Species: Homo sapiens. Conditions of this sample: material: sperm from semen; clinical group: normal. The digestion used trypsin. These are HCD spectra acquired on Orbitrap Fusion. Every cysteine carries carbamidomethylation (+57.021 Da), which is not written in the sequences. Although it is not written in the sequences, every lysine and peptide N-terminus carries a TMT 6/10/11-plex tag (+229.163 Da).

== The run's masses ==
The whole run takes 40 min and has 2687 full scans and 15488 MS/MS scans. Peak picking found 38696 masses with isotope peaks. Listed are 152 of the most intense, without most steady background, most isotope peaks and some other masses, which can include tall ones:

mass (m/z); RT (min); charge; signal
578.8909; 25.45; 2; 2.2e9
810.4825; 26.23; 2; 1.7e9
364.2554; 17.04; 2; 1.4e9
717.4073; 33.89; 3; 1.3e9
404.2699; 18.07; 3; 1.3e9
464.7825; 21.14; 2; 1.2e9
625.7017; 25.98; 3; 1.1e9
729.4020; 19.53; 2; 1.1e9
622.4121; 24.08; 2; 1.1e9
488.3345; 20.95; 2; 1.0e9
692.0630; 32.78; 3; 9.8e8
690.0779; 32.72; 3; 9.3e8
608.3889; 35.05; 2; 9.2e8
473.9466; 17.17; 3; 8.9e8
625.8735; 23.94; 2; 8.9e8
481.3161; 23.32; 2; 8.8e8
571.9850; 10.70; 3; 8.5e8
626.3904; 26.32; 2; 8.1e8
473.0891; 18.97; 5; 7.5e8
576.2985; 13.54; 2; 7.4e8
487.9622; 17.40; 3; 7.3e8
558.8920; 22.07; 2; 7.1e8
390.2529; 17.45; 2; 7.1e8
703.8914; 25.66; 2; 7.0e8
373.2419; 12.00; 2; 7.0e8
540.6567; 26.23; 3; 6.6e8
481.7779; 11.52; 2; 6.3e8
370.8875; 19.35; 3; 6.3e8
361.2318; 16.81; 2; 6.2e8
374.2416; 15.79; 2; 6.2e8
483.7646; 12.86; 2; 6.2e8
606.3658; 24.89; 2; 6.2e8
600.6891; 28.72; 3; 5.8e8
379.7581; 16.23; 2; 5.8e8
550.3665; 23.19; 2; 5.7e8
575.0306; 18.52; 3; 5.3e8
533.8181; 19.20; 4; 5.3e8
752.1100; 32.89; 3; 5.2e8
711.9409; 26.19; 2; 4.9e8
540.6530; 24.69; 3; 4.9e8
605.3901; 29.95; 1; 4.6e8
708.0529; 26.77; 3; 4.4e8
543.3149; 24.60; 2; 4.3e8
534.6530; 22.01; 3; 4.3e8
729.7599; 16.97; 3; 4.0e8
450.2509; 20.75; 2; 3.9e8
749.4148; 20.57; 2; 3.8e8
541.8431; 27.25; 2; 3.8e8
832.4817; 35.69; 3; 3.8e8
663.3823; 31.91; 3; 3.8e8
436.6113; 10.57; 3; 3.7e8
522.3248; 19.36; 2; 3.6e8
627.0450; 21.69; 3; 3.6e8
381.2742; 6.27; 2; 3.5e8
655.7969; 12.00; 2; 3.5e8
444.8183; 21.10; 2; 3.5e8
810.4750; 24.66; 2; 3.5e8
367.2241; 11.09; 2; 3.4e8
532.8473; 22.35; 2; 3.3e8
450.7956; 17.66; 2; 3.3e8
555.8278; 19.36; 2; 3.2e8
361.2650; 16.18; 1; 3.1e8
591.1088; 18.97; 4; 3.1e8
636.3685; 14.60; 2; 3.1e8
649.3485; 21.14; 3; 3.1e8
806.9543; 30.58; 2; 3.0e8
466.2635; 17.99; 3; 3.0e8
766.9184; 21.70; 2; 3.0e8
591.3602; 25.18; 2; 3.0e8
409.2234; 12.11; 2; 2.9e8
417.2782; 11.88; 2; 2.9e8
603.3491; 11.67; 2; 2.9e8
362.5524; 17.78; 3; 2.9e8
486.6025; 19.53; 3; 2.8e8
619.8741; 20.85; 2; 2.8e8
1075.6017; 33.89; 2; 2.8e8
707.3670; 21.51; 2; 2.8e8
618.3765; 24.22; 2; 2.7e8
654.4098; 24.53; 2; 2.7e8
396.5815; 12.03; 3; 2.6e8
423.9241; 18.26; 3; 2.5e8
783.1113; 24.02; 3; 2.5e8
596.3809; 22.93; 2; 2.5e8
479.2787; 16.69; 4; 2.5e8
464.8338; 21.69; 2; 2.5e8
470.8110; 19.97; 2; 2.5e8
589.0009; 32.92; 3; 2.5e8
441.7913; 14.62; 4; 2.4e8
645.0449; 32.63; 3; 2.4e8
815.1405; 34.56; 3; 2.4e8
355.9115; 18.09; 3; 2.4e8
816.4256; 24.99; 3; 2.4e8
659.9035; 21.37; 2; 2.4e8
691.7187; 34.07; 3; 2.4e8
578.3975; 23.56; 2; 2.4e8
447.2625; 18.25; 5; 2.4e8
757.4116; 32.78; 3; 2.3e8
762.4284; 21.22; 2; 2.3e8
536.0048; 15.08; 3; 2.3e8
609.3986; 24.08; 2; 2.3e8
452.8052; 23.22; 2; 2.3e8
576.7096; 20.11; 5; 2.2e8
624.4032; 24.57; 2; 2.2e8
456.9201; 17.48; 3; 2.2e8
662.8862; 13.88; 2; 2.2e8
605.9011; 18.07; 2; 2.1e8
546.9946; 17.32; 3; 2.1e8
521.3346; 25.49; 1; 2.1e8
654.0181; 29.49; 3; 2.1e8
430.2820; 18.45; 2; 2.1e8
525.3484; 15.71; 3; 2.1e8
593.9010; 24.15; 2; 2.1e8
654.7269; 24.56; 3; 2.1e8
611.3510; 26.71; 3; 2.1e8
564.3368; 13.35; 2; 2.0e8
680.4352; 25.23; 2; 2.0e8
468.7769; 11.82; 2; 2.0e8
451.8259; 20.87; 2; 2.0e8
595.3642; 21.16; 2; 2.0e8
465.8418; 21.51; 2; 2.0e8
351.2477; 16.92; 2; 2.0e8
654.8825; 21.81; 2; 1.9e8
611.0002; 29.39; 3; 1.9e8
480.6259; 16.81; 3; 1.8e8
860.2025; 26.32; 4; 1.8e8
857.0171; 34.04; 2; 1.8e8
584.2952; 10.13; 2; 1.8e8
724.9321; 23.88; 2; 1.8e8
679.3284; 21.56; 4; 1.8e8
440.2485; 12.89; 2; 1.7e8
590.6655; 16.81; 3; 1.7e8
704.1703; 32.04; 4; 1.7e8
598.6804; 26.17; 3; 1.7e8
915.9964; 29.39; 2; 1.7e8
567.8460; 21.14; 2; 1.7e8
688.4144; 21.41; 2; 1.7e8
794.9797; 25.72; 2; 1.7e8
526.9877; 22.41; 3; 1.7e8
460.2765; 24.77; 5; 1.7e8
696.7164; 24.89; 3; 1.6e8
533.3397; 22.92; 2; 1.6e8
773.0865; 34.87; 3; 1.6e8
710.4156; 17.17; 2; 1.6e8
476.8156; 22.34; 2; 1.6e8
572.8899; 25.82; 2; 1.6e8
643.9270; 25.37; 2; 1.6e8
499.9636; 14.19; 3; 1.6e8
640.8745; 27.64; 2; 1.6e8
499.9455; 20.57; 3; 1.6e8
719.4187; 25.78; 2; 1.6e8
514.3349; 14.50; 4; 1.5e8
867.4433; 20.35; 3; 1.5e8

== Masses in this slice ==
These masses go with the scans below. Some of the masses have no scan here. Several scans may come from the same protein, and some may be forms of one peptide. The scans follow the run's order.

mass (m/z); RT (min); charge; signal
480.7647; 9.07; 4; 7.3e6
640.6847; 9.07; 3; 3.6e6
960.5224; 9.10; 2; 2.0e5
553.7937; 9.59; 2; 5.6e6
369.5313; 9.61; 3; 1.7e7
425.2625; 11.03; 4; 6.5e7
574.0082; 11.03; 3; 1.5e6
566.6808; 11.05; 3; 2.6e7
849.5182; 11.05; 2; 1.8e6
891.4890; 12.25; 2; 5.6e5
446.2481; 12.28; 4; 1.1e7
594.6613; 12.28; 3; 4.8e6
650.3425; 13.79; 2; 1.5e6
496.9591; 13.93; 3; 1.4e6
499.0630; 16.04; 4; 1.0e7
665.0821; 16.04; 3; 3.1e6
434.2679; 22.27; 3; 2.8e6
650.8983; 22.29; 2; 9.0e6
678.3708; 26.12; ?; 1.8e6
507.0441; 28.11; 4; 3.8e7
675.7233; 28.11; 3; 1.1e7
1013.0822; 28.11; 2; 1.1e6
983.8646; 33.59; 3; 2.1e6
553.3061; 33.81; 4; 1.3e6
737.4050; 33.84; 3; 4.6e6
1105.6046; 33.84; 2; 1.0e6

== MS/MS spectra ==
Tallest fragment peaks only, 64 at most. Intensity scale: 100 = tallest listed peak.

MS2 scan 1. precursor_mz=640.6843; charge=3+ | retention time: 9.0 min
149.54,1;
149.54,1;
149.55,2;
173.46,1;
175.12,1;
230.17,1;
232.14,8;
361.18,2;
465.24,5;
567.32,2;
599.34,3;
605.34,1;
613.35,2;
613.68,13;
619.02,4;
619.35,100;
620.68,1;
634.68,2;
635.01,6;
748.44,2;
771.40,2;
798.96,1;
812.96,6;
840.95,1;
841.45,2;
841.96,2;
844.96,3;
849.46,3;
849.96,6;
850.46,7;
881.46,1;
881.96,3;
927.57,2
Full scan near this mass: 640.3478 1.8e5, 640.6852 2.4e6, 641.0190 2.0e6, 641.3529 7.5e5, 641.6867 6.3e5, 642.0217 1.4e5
Interpreted peaks: {"175.12": "y1 +R", "232.14": "y2 +G", "361.18": "y3 +E", "465.24": "y8(2+)", "844.96": "b10(2+)", "927.57": "b4-64", "619.35": "precursor-64(3+)", "634.68": "precursor-18(3+)", "635.01": "precursor-17(3+)", "230.17": "tag ion"}
Suggested sequence: M[Oxidation]KQEPVRSEEGR
Confidence in the match: 0.90
Source protein: Rho-related GTP-binding protein RhoC (RHOC, P08134)

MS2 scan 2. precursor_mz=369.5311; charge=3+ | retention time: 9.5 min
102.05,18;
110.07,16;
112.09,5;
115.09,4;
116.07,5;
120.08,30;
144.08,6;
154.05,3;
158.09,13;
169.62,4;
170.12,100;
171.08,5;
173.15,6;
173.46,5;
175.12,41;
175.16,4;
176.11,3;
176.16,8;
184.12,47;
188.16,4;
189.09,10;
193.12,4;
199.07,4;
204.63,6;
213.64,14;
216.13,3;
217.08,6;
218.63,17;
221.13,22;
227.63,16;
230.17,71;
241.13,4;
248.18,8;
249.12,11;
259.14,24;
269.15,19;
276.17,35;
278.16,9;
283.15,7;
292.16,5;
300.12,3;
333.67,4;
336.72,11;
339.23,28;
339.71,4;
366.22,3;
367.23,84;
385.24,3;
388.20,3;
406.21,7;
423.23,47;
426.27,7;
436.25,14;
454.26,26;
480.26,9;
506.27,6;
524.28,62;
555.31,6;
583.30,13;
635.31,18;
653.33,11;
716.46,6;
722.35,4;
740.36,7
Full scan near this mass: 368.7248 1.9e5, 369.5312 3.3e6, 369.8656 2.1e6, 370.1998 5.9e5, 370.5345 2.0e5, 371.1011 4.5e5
Interpreted peaks: {"175.12": "y1 +R", "276.17": "y2 +T", "423.23": "y3 +F", "524.28": "y4 +T", "653.33": "y5 +E", "740.36": "y6 +S", "367.23": "b1 +H", "184.12": "b1(2+)", "454.26": "b2 +S", "227.63": "b2(2+)", "583.30": "b3 +E", "292.16": "b3(2+)", "158.09": "y1-17", "259.14": "y2-17", "406.21": "y3-17", "506.27": "y4-18", "635.31": "y5-18", "722.35": "y6-18", "436.25": "b2-18", "218.63": "b2-18(2+)", "283.15": "b3-18(2+)", "333.67": "b4-18(2+)", "339.23": "a1", "426.27": "a2", "555.31": "a3", "189.09": "internal-SE-28", "199.07": "internal-SE-18", "217.08": "internal-SE", "221.13": "internal-TF-28", "249.12": "internal-TF", "102.05": "imm(E)", "110.07": "imm(H)", "112.09": "imm(R-17)", "120.08": "imm(F)", "230.17": "tag ion"}
Suggested sequence: HSETFTR
Confidence in the match: 0.99
Source protein: COP9 signalosome complex subunit 3 (COPS3, Q9UNS2)

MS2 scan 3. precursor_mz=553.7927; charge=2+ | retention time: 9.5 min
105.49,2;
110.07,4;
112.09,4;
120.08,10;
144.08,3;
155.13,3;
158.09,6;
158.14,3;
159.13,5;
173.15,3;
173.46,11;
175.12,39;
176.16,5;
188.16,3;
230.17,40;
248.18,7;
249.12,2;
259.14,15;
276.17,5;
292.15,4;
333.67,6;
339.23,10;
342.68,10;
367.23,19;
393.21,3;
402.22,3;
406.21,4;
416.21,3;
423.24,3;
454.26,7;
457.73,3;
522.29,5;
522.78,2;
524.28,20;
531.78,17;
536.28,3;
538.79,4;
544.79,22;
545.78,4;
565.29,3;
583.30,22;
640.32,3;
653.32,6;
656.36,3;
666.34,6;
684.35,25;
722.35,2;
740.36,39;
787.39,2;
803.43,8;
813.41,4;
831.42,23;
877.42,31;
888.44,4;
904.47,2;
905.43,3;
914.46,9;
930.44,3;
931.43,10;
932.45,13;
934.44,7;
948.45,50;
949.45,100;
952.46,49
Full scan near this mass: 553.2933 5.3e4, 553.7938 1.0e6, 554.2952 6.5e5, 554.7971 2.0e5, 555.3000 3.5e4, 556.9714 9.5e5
Same neutral mass as scan 2, at another charge and at about the same time. Recurring here: that scan's b2, b3, y1, y2, y3, y4, y5 and y6.
Interpreted peaks: {"175.12": "y1 +R", "276.17": "y2 +T", "423.24": "y3 +F", "524.28": "y4 +T", "653.32": "y5 +E", "740.36": "y6 +S", "367.23": "b1 +H", "454.26": "b2 +S", "583.30": "b3 +E", "684.35": "b4 +T", "342.68": "b4(2+)", "831.42": "b5 +F", "416.21": "b5(2+)", "158.09": "y1-17", "259.14": "y2-17", "406.21": "y3-17", "722.35": "y6-18", "565.29": "b3-18", "666.34": "b4-18", "333.67": "b4-18(2+)", "813.41": "b5-18", "914.46": "b6-18", "457.73": "b6-18(2+)", "339.23": "a1", "656.36": "a4", "803.43": "a5", "544.79": "precursor-18(2+)", "249.12": "internal-TF", "110.07": "imm(H)", "112.09": "imm(R-17)", "120.08": "imm(F)", "230.17": "tag ion"}
Suggested sequence: HSETFTR
Confidence in the match: 0.99
Source protein: COP9 signalosome complex subunit 3 (COPS3, Q9UNS2)

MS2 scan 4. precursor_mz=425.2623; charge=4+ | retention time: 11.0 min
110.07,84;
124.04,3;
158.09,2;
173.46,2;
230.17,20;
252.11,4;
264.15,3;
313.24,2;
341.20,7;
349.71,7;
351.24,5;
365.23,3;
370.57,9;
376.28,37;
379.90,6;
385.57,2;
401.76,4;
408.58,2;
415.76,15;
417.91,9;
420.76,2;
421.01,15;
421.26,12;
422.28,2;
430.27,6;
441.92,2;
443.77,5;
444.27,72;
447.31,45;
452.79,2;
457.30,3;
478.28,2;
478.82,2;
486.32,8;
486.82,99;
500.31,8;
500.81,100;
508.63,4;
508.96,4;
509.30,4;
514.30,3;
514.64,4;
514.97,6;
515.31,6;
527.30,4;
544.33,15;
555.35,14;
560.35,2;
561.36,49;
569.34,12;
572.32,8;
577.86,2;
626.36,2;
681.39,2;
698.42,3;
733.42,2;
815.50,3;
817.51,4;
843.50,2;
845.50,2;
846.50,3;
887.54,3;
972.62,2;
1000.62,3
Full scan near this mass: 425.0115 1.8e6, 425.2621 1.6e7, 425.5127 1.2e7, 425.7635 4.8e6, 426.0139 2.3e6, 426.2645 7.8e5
Interpreted peaks: {"376.28": "y1 +K", "447.31": "y2 +A", "561.36": "y3 +N", "698.42": "y4 +H", "349.71": "y4(2+)", "351.24": "b2(2+) +NK", "415.76": "b3(2+) +E", "887.54": "b4 +G", "444.27": "b4(2+)", "1000.62": "b5 +L", "500.81": "b5(2+)", "569.34": "b6(2+) +H", "379.90": "b6(3+)", "626.36": "b7(2+) +N", "417.91": "b7(3+)", "544.33": "y3-17", "681.39": "y4-17", "341.20": "y4-17(2+)", "972.62": "a5", "420.76": "precursor-18(4+)", "421.01": "precursor-17(4+)", "252.11": "internal-HN", "110.07": "imm(H)", "230.17": "tag ion", "421.26": "precursor-17(4+) isotope"}
Suggested sequence: NKEGLHNAK
Confidence in the match: 0.99
Source protein: Hexokinase-1 (HK1, P19367)

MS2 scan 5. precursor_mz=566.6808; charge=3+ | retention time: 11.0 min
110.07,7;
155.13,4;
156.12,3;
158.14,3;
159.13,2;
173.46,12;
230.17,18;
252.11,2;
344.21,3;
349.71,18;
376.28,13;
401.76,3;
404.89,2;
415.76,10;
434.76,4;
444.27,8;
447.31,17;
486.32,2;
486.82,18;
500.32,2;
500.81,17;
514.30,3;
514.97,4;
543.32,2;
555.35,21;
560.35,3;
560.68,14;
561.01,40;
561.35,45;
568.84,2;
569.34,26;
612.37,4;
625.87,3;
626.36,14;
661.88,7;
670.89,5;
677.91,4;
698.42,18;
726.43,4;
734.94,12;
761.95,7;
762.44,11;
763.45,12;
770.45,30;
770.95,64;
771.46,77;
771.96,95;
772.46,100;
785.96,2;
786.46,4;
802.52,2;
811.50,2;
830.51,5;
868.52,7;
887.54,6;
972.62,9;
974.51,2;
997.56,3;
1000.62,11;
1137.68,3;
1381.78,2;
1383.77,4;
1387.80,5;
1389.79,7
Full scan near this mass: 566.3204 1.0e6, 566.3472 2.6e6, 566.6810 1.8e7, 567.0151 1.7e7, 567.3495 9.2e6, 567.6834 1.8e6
Same neutral mass as scan 4, in a different charge state and at about the same time. Shared peaks include that scan's b5(2+), b6(2+), b7(2+), y1, y2, y3, y4 and y4(2+).
Interpreted peaks: {"376.28": "y1 +K", "447.31": "y2 +A", "561.35": "y3 +N", "698.42": "y4 +H", "349.71": "y4(2+)", "811.50": "y5 +L", "868.52": "y6 +G", "434.76": "y6(2+)", "997.56": "y7 +E", "677.91": "y8(2+) +K", "344.21": "b1 +N", "830.51": "b3 +KE", "415.76": "b3(2+)", "887.54": "b4 +G", "444.27": "b4(2+)", "1000.62": "b5 +L", "500.81": "b5(2+)", "1137.68": "b6 +H", "569.34": "b6(2+)", "626.36": "b7(2+) +N", "661.88": "b8(2+) +A", "802.52": "a3", "972.62": "a5", "560.68": "precursor-18(3+)", "561.01": "precursor-17(3+)", "110.07": "imm(H)", "230.17": "tag ion"}
Suggested sequence: NKEGLHNAK
Confidence in the match: 0.99
Source protein: Hexokinase-1 (HK1, P19367)

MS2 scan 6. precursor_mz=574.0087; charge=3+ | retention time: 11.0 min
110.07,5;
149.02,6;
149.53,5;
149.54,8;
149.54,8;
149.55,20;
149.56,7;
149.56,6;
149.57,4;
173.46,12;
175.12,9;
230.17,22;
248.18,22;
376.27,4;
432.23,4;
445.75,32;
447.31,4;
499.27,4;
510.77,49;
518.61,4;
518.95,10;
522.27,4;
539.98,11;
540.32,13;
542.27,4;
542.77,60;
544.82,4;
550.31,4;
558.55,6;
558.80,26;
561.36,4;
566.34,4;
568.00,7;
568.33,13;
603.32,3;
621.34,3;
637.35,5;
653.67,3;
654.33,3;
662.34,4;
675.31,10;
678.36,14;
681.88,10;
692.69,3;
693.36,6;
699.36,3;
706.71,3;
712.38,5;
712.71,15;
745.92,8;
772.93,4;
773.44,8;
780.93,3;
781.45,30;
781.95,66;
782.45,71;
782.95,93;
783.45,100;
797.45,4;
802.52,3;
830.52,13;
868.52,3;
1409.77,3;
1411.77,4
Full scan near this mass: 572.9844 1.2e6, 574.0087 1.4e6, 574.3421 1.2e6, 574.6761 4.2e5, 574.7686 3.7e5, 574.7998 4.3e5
Interpreted peaks: {"376.27": "y1 +K", "447.31": "y2 +A", "561.36": "y3 +N", "868.52": "y6 +GLH", "637.35": "b7(2+)", "568.00": "precursor-18(3+)", "568.33": "precursor-17(3+)", "110.07": "imm(H)", "230.17": "tag ion"}
Suggested sequence: NKEGLHNAK with a sodium ion in place of a proton (+21.982 Da) (unlocalised)
Confidence in the match: 0.40
Source protein: Hexokinase-1 (HK1, P19367), if the peptide is right

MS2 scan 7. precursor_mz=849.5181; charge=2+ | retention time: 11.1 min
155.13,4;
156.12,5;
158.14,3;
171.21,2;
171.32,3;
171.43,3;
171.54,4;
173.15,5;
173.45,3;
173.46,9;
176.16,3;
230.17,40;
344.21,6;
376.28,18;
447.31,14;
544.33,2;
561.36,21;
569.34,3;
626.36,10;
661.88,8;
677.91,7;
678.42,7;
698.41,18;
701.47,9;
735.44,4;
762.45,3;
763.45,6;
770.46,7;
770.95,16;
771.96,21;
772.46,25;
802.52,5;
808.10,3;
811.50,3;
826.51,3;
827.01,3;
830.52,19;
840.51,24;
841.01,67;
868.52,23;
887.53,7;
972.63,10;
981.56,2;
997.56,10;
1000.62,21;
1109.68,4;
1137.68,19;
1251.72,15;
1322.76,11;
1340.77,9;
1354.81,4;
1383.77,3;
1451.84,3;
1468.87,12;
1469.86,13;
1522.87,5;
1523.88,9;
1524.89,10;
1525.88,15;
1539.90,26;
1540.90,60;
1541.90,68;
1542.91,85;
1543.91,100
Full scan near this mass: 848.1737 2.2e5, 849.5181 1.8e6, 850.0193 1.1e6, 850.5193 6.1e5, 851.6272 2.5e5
Same neutral mass as scan 5, in a different charge state and at about the same time. Shared peaks include scan 5's y1, y2, y3, y4, y5, y6, y7 and y8(2+).
Interpreted peaks: {"376.28": "y1 +K", "447.31": "y2 +A", "561.36": "y3 +N", "698.41": "y4 +H", "811.50": "y5 +L", "868.52": "y6 +G", "997.56": "y7 +E", "1354.81": "y8 +K", "677.91": "y8(2+)", "344.21": "b1 +N", "701.47": "b2 +K", "830.52": "b3 +E", "887.53": "b4 +G", "1000.62": "b5 +L", "1137.68": "b6 +H", "569.34": "b6(2+)", "1251.72": "b7 +N", "626.36": "b7(2+)", "1322.76": "b8 +A", "661.88": "b8(2+)", "544.33": "y3-17", "802.52": "a3", "972.63": "a5", "1109.68": "a6", "840.51": "precursor-18(2+)", "841.01": "precursor-17(2+)", "230.17": "tag ion", "678.42": "y8(2+) isotope"}
Suggested sequence: NKEGLHNAK
Confidence in the match: 0.99
Source protein: Hexokinase-1 (HK1, P19367)

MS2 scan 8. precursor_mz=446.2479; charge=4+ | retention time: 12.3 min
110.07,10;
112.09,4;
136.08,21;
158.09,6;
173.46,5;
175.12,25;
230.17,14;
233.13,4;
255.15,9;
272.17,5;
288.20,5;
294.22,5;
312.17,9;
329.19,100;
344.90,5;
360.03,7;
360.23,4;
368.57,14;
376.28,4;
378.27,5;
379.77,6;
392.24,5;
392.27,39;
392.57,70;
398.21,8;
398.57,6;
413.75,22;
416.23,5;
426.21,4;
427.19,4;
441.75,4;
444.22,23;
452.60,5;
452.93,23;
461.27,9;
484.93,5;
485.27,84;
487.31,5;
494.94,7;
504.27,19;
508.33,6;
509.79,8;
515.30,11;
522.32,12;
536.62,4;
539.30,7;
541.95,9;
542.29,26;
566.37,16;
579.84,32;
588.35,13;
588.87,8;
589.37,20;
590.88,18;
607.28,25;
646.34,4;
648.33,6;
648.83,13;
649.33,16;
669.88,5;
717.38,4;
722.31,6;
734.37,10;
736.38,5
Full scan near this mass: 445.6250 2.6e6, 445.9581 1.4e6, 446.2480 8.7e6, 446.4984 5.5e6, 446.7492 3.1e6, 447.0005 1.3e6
Interpreted peaks: {"175.12": "y1 +R", "272.17": "y2 +P", "329.19": "y3 +G", "444.22": "y4 +N[Deamidated]", "607.28": "y5 +Y", "722.31": "y6 +D", "294.22": "b1(2+) +K", "588.35": "b6(2+)", "392.57": "b6(3+)", "669.88": "b7(2+) +Y", "485.27": "b8(3+) +N[Deamidated]", "504.27": "b9(3+) +G", "158.09": "y1-17", "255.15": "y2-17", "312.17": "y3-17", "426.21": "y4-18", "427.19": "y4-17", "392.27": "b3-17(2+)", "522.32": "b5-17(2+)", "579.84": "b6-17(2+)", "441.75": "precursor-18(4+)", "112.09": "imm(R-17)", "136.08": "imm(Y)", "230.17": "tag ion"}
Suggested sequence: KGRPYDYN[Deamidated]GPR
Confidence in the match: 0.99
Source protein: Protein disulfide-isomerase A4 (PDIA4, P13667)

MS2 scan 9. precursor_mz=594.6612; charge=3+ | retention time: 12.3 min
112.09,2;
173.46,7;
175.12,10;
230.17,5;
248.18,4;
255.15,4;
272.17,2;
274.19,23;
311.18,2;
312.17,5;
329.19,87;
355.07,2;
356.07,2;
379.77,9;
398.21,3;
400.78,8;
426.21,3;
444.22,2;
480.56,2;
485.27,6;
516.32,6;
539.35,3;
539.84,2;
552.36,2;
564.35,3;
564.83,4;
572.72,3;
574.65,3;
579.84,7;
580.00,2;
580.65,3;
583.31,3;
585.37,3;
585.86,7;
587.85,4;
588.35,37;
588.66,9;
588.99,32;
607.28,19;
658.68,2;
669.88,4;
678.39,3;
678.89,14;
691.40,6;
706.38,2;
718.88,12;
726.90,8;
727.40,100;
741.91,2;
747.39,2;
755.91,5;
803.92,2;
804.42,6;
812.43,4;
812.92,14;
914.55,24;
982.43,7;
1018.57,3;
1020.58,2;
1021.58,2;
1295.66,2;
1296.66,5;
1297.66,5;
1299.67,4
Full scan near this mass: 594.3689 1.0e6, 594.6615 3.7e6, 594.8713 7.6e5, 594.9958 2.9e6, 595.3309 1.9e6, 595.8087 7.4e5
Same neutral mass as scan 8, in a different charge state and at about the same time. The peaks in common include scan 8's b6(2+), b7(2+), y1, y2, y3, y4 and y5.
Interpreted peaks: {"175.12": "y1 +R", "272.17": "y2 +P", "329.19": "y3 +G", "444.22": "y4 +N[Deamidated]", "607.28": "y5 +Y", "982.43": "y8 +PYD", "400.78": "b3(2+) +KGR", "588.35": "b6(2+) +PYD", "669.88": "b7(2+) +Y", "727.40": "b8(2+) +N[Deamidated]", "755.91": "b9(2+) +G", "255.15": "y2-17", "311.18": "y3-18", "312.17": "y3-17", "426.21": "y4-18", "579.84": "b6-17(2+)", "718.88": "b8-17(2+)", "747.39": "b9-17(2+)", "588.66": "precursor-18(3+)", "588.99": "precursor-17(3+)", "112.09": "imm(R-17)", "230.17": "tag ion"}
Suggested sequence: KGRPYDYN[Deamidated]GPR
Confidence in the match: 0.99
Source protein: Protein disulfide-isomerase A4 (PDIA4, P13667)

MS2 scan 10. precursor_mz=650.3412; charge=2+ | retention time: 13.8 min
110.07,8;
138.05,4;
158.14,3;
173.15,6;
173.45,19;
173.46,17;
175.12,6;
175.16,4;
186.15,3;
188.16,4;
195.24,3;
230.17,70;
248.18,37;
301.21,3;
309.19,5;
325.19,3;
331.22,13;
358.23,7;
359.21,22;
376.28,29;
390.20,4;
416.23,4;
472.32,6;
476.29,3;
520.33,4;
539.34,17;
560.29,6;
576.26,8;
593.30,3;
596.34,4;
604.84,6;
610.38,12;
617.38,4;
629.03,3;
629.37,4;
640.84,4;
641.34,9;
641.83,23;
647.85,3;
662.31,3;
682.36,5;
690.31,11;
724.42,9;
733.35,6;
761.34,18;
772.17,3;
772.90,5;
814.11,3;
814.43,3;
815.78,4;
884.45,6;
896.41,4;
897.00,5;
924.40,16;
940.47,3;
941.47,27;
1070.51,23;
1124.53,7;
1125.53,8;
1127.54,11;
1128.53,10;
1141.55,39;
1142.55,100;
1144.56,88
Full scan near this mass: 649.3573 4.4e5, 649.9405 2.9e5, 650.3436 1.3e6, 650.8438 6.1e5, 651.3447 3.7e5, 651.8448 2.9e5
Interpreted peaks: {"376.28": "y1 +K", "539.34": "y2 +Y", "610.38": "y3 +A", "724.42": "y4 +N", "884.45": "y5 +C", "941.47": "y6 +G", "359.21": "b1 +E", "416.23": "b2 +G", "576.26": "b3 +C", "690.31": "b4 +N", "761.34": "b5 +A", "924.40": "b6 +Y", "331.22": "a1", "662.31": "a4", "733.35": "a5", "896.41": "a6", "641.34": "precursor-18(2+)", "641.83": "precursor-17(2+)", "230.17": "tag ion"}
Suggested sequence: EGCNAYK
Confidence in the match: 0.99
Source protein: Dynein regulatory complex protein 11 (IQCA1, Q86XH1)

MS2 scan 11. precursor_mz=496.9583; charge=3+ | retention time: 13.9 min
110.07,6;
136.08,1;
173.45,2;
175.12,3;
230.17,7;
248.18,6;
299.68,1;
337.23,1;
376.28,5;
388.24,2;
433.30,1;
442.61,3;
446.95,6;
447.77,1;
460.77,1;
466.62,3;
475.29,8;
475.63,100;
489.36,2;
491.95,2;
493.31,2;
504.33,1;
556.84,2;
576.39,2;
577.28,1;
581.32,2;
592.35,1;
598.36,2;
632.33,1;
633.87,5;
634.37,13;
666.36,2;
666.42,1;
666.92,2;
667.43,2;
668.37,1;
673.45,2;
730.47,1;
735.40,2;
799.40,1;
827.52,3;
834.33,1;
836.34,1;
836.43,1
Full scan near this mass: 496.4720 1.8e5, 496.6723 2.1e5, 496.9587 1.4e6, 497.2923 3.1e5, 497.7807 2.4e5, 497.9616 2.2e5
Interpreted peaks: {"376.28": "y1 +K", "489.36": "y2 +L", "576.39": "y3 +S", "673.45": "y4 +P", "337.23": "y4(2+)", "730.47": "y5 +G", "827.52": "y6 +P", "556.84": "y8(2+) +ER", "598.36": "b3-64", "799.40": "b5-17", "475.63": "precursor-64(3+)", "230.17": "tag ion"}
Suggested sequence: M[Oxidation]ERPGPSLK
Confidence in the match: 0.90
Source protein: Inositol-3-phosphate synthase 1 (ISYNA1, Q9NPH2)

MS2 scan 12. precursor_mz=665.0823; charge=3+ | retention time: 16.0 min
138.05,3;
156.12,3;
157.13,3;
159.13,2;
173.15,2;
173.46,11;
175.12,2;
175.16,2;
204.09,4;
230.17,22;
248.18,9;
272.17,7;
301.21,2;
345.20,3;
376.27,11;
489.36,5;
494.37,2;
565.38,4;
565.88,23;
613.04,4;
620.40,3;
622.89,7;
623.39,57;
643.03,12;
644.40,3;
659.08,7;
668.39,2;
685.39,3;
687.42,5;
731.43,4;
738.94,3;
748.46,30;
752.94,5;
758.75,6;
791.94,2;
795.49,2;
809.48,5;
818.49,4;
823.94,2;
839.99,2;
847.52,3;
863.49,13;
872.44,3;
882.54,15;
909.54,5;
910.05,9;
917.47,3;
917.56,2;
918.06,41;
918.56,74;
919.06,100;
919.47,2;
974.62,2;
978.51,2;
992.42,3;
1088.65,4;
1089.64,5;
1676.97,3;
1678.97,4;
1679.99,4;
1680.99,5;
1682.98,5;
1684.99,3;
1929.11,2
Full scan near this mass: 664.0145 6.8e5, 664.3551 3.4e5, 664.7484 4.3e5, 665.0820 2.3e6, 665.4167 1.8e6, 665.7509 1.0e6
Interpreted peaks: {"376.27": "y1 +K", "489.36": "y2 +L", "620.40": "y3 +M", "748.46": "y4 +Q", "863.49": "y5 +D", "978.51": "y6 +D", "668.39": "y7(2+) +K", "301.21": "b1 +A", "565.88": "b4(2+) +KKD", "623.39": "b5(2+) +D", "687.42": "b6(2+) +Q", "752.94": "b7(2+) +M", "809.48": "b8(2+) +L", "731.43": "y4-17", "659.08": "precursor-18(3+)", "230.17": "tag ion"}
Suggested sequence: AKKDDQMLK
Confidence in the match: 0.99
Source protein: Importin subunit alpha-1 (KPNA2, P52292)

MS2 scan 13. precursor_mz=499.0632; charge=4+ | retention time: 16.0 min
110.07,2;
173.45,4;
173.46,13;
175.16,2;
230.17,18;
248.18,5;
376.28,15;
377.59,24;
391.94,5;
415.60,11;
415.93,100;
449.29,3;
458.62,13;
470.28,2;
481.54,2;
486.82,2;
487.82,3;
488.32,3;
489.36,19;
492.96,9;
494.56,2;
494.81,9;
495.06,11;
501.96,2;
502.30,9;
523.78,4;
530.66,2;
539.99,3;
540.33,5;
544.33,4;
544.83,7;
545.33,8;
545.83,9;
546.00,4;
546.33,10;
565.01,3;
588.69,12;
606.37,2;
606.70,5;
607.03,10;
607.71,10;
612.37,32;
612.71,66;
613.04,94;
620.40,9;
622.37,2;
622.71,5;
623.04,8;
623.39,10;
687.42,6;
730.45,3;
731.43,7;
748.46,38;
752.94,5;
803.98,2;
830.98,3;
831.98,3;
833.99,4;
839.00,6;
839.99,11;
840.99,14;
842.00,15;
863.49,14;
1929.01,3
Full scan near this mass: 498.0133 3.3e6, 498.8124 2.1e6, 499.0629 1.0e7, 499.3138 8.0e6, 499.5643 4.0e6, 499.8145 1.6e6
Same neutral mass as scan 12, in a different charge state and at about the same time. Recurring here: scan 12's b5(2+), b6(2+), b7(2+), y1, y2, y3, y4 and y5.
Interpreted peaks: {"376.28": "y1 +K", "489.36": "y2 +L", "620.40": "y3 +M", "748.46": "y4 +Q", "863.49": "y5 +D", "565.01": "y8(3+) +KKD", "377.59": "b4(3+)", "623.39": "b5(2+) +D", "415.93": "b5(3+)", "687.42": "b6(2+) +Q", "458.62": "b6(3+)", "752.94": "b7(2+) +M", "502.30": "b7(3+)", "539.99": "b8(3+) +L", "730.45": "y4-18", "731.43": "y4-17", "494.56": "precursor-18(4+)", "494.81": "precursor-17(4+)", "230.17": "tag ion", "495.06": "precursor-17(4+) isotope", "540.33": "b8(3+) isotope"}
Suggested sequence: AKKDDQMLK
Confidence in the match: 0.99
Source protein: Importin subunit alpha-1 (KPNA2, P52292)

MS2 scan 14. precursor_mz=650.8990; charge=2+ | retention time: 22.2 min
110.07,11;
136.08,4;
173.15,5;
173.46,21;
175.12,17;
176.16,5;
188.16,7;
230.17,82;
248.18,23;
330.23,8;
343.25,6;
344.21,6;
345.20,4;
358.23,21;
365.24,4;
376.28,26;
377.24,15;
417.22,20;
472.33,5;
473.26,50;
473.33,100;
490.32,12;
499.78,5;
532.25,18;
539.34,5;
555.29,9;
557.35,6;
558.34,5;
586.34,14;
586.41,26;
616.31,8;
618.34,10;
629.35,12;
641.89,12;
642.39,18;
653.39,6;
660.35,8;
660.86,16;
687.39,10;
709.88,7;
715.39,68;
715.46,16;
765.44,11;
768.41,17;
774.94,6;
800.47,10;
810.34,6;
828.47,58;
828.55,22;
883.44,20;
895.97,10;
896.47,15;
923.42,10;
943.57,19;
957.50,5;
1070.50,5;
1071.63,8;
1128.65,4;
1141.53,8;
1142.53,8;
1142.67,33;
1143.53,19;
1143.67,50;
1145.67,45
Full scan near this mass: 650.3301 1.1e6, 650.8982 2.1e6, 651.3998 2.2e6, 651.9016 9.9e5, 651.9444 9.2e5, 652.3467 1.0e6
Interpreted peaks: {"376.28": "y1 +K", "473.33": "y2 +P", "586.41": "y3 +L", "715.46": "y4 +E", "828.55": "y5 +L", "943.57": "y6 +D", "358.23": "b1 +Q", "473.26": "b2 +D", "586.34": "b3 +L", "715.39": "b4 +E", "828.47": "b5 +L", "330.23": "a1", "558.34": "a3", "687.39": "a4", "800.47": "a5", "641.89": "precursor-18(2+)", "642.39": "precursor-17(2+)", "230.17": "tag ion"}
Suggested sequence: QDLELPK
Confidence in the match: 0.99
Source protein: Glycodelin (PAEP, P09466)

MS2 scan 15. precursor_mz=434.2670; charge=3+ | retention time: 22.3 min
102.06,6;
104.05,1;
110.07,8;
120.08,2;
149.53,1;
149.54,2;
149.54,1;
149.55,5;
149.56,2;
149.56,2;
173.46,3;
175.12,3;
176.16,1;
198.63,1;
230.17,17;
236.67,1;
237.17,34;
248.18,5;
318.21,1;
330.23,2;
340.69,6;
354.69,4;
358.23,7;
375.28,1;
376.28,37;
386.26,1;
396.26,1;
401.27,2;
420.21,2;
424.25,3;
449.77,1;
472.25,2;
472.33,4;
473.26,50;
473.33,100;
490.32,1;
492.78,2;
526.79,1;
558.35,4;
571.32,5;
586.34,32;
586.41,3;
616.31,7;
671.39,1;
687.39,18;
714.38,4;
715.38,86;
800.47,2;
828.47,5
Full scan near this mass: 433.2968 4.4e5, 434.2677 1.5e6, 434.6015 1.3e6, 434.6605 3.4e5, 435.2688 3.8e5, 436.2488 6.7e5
The same neutral mass as scan 14, at another charge and at about the same time. Shared peaks include scan 14's b1, b2, b3, b4, b5, y1, y2 and y3.
Interpreted peaks: {"376.28": "y1 +K", "473.33": "y2 +P", "237.17": "y2(2+)", "586.41": "y3 +L", "358.23": "b1 +Q", "473.26": "b2 +D", "586.34": "b3 +L", "715.38": "b4 +E", "828.47": "b5 +L", "330.23": "a1", "558.35": "a3", "687.39": "a4", "800.47": "a5", "102.06": "imm(E)", "230.17": "tag ion"}
Suggested sequence: QDLELPK
Confidence in the match: 0.98
Source protein: Glycodelin (PAEP, P09466)

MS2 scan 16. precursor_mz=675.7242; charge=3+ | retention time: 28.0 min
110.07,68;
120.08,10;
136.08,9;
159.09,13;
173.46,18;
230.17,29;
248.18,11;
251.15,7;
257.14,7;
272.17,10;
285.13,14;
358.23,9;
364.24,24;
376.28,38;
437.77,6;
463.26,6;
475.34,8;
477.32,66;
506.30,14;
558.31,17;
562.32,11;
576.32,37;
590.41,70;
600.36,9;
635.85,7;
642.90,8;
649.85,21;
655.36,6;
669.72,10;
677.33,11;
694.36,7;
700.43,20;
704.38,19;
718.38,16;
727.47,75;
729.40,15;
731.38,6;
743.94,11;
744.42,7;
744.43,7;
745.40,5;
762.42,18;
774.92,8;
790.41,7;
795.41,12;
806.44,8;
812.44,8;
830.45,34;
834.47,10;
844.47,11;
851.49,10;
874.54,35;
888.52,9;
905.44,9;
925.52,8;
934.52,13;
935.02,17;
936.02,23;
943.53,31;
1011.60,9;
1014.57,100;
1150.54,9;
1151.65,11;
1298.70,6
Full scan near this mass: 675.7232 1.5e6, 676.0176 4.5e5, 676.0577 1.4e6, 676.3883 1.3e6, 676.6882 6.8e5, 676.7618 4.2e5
Interpreted peaks: {"376.28": "y1 +K", "477.32": "y2 +T", "590.41": "y3 +L", "727.47": "y4 +H", "364.24": "y4(2+)", "874.54": "y5 +F", "437.77": "y5(2+)", "1011.60": "y6 +H", "506.30": "y6(2+)", "834.47": "y12(2+)", "358.23": "b1 +Q", "600.36": "b3 +IE", "729.40": "b4 +E", "830.45": "b5 +T", "943.53": "b6 +L", "1014.57": "b7 +A", "576.32": "b8(2+) +H", "1298.70": "b9 +F", "649.85": "b9(2+)", "718.38": "b10(2+) +H", "774.92": "b11(2+) +L", "812.44": "b5-18", "925.52": "b6-18", "669.72": "precursor-18(3+)", "251.15": "internal-HL", "257.14": "internal-HF-28", "285.13": "internal-HF", "110.07": "imm(H)", "120.08": "imm(F)", "230.17": "tag ion"}
Suggested sequence: QIEETLAHFHLTK
Confidence in the match: 0.99
Source protein: Hexokinase-1 (HK1, P19367)
Probable co-eluting peptide: LSASSSISSADLFEEPR, 3+, precursor 675.68. Ions: y2 272.17, y5 677.33, b6 762.42, y6 790.41, y7 905.44, y10 1150.54

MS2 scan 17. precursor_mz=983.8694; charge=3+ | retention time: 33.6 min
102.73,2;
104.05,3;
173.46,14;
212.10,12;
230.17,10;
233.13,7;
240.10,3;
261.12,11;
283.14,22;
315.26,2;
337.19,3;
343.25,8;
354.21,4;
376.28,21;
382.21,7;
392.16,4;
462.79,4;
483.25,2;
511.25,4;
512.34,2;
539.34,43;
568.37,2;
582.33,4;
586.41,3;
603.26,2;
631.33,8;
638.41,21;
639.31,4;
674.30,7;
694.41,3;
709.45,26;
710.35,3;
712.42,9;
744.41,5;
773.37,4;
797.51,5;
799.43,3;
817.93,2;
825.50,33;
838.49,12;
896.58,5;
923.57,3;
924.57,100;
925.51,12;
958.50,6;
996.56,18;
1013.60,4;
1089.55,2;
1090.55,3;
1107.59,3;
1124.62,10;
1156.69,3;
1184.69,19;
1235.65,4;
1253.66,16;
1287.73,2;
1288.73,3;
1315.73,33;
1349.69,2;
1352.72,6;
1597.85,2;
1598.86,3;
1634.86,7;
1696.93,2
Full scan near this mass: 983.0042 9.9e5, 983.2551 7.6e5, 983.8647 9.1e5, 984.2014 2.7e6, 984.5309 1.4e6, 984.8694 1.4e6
Interpreted peaks: {"376.28": "y1 +K", "539.34": "y2 +Y", "638.41": "y3 +V", "709.45": "y4 +A", "838.49": "y5 +E", "925.51": "y6 +S", "996.56": "y7 +A", "1124.62": "y8 +Q", "1253.66": "y9 +E", "1352.72": "y10 +V", "1634.86": "y13 +PNA", "817.93": "y13(2+)", "343.25": "b1 +L", "568.37": "b3 +PQ", "712.42": "b5 +GS", "825.50": "b6 +L", "924.57": "b7 +V", "1184.69": "b9 +PY", "1315.73": "b10 +M", "1597.85": "b13 +PNA", "1696.93": "b14 +V", "1107.59": "y8-17", "1235.65": "y9-18", "694.41": "b5-18", "315.26": "a1", "797.51": "a6", "896.58": "a7", "1156.69": "a9", "1287.73": "a10", "212.10": "internal-PN", "233.13": "internal-PY-28", "261.12": "internal-PY", "283.14": "internal-PQG", "382.21": "internal-PNAV", "392.16": "internal-PYM", "483.25": "internal-PQGSL", "511.25": "internal-PNAVE", "582.33": "internal-PQGSLV", "603.26": "internal-PYMPN", "639.31": "internal-PNAVEQ", "674.30": "internal-PYMPNA", "104.05": "imm(M)", "230.17": "tag ion", "1288.73": "a10 isotope", "1598.86": "b13 isotope"}
Suggested sequence: LPQGSLVPYMPNAVEQASEAVYK
Confidence in the match: 0.99
Source protein: FAD synthase (FLAD1, Q8NFF5)

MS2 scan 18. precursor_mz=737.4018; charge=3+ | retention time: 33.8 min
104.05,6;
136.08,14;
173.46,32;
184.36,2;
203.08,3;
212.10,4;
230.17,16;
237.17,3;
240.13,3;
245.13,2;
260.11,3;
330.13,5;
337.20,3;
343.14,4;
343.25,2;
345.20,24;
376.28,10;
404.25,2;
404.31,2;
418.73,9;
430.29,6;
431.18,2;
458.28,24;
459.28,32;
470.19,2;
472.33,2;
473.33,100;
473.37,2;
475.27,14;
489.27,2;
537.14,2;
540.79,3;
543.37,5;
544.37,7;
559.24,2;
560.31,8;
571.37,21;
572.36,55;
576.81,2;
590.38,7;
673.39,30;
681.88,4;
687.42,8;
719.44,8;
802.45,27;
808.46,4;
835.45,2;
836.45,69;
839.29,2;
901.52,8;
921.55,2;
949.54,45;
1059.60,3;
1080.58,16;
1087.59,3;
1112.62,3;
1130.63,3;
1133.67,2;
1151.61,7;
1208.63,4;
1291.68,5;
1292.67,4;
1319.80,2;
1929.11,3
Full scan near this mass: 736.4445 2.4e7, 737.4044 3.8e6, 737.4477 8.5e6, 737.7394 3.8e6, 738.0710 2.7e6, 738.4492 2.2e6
Interpreted peaks: {"376.28": "y1 +K", "473.33": "y2 +P", "237.17": "y2(2+)", "687.42": "y4 +DV", "802.45": "y5 +D", "901.52": "y6 +V", "1059.60": "y8 +GT", "1130.63": "y9 +A", "489.27": "b2 +VC", "560.31": "b3 +A", "673.39": "b4 +L", "836.45": "b5 +Y", "949.54": "b6 +I", "1080.58": "b7 +M", "1151.61": "b8 +A", "1208.63": "b9 +G", "1112.62": "y9-18", "1291.68": "b10-18", "808.46": "a5", "921.55": "a6", "203.08": "internal-MA", "245.13": "internal-IM", "260.11": "internal-MAG", "330.13": "internal-VDD", "431.18": "internal-TVDD", "104.05": "imm(M)", "136.08": "imm(Y)", "230.17": "tag ion"}
Suggested sequence: VCALYIMAGTVDDVPK
Confidence in the match: 0.99
Source protein: Malectin (MLEC, Q14165)

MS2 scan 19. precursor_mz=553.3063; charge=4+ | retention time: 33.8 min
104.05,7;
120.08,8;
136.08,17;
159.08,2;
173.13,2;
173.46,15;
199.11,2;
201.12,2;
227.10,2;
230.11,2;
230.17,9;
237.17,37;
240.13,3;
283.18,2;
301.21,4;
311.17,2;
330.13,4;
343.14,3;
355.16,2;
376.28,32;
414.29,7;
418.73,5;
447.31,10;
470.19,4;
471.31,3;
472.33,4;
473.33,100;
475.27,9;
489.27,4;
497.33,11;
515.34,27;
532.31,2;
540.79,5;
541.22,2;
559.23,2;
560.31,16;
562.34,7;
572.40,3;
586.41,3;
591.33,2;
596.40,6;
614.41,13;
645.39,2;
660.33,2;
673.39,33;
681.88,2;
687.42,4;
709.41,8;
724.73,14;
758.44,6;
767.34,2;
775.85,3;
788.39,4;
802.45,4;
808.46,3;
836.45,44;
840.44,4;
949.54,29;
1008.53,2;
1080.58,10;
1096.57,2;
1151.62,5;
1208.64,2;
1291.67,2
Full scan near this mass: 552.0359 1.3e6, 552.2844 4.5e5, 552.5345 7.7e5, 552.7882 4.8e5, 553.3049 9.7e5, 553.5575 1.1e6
Same neutral mass as scan 18, in a different charge state and at about the same time. The peaks in common include that scan's b7, b8, b9, y1, y2, y2(2+), y4 and y5.
Interpreted peaks: {"376.28": "y1 +K", "473.33": "y2 +P", "237.17": "y2(2+)", "572.40": "y3 +V", "687.42": "y4 +D", "802.45": "y5 +D", "489.27": "b2 +VC", "560.31": "b3 +A", "673.39": "b4 +L", "836.45": "b5 +Y", "949.54": "b6 +I", "1080.58": "b7 +M", "1151.62": "b8 +A", "1208.64": "b9 +G", "1291.67": "b10-18", "532.31": "a3", "645.39": "a4", "808.46": "a5", "159.08": "internal-GT", "173.13": "internal-TV-28", "201.12": "internal-TV", "230.11": "internal-AGT", "330.13": "internal-VDD", "104.05": "imm(M)", "136.08": "imm(Y)", "230.17": "tag ion"}
Suggested sequence: VCALYIMAGTVDDVPK
Confidence in the match: 0.99
Source protein: Malectin (MLEC, Q14165)

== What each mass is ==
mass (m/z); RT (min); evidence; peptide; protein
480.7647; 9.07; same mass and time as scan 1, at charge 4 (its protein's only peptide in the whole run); M[Oxidation]KQEPVRSEEGR; RHOC (rests on one peptide)
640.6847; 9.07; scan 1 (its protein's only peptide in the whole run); M[Oxidation]KQEPVRSEEGR; RHOC (rests on one peptide)
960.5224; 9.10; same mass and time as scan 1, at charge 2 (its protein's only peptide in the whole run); M[Oxidation]KQEPVRSEEGR; RHOC (rests on one peptide)
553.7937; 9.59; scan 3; HSETFTR; COPS3
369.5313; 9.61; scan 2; HSETFTR; COPS3
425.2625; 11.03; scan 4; NKEGLHNAK; HK1
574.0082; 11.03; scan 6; NKEGLHNAK and a sodium ion in place of a proton (+21.982 Da), position not fixed by the fragments (only a guess); HK1, if the peptide is right
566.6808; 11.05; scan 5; NKEGLHNAK; HK1
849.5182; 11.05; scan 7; NKEGLHNAK; HK1
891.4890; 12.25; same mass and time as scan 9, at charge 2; KGRPYDYN[Deamidated]GPR; PDIA4
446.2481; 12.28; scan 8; KGRPYDYN[Deamidated]GPR; PDIA4
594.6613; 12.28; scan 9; KGRPYDYN[Deamidated]GPR; PDIA4
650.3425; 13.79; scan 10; EGCNAYK; IQCA1
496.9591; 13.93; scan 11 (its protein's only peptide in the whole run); M[Oxidation]ERPGPSLK; ISYNA1 (rests on one peptide)
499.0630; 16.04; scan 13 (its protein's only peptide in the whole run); AKKDDQMLK; KPNA2 (rests on one peptide)
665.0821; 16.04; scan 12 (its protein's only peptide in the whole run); AKKDDQMLK; KPNA2 (rests on one peptide)
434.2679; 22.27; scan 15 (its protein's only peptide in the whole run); QDLELPK; PAEP (rests on one peptide)
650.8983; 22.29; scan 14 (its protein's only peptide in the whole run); QDLELPK; PAEP (rests on one peptide)
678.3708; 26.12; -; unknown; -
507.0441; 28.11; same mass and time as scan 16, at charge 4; QIEETLAHFHLTK; HK1
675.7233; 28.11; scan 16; QIEETLAHFHLTK; HK1
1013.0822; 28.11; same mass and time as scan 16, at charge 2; QIEETLAHFHLTK; HK1
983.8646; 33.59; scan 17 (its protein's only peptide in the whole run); LPQGSLVPYMPNAVEQASEAVYK; FLAD1 (rests on one peptide)
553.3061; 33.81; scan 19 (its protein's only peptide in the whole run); VCALYIMAGTVDDVPK; MLEC (rests on one peptide)
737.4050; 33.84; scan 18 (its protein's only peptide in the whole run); VCALYIMAGTVDDVPK; MLEC (rests on one peptide)
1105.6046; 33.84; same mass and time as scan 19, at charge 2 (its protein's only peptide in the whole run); VCALYIMAGTVDDVPK; MLEC (rests on one peptide)

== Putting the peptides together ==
- Scans 4, 5, 7 and 16: 2 peptides of Hexokinase-1 (HK1, P19367). These scans cover residues 345-353 and 469-481 of its 917 residues. Scan 6 may belong here too.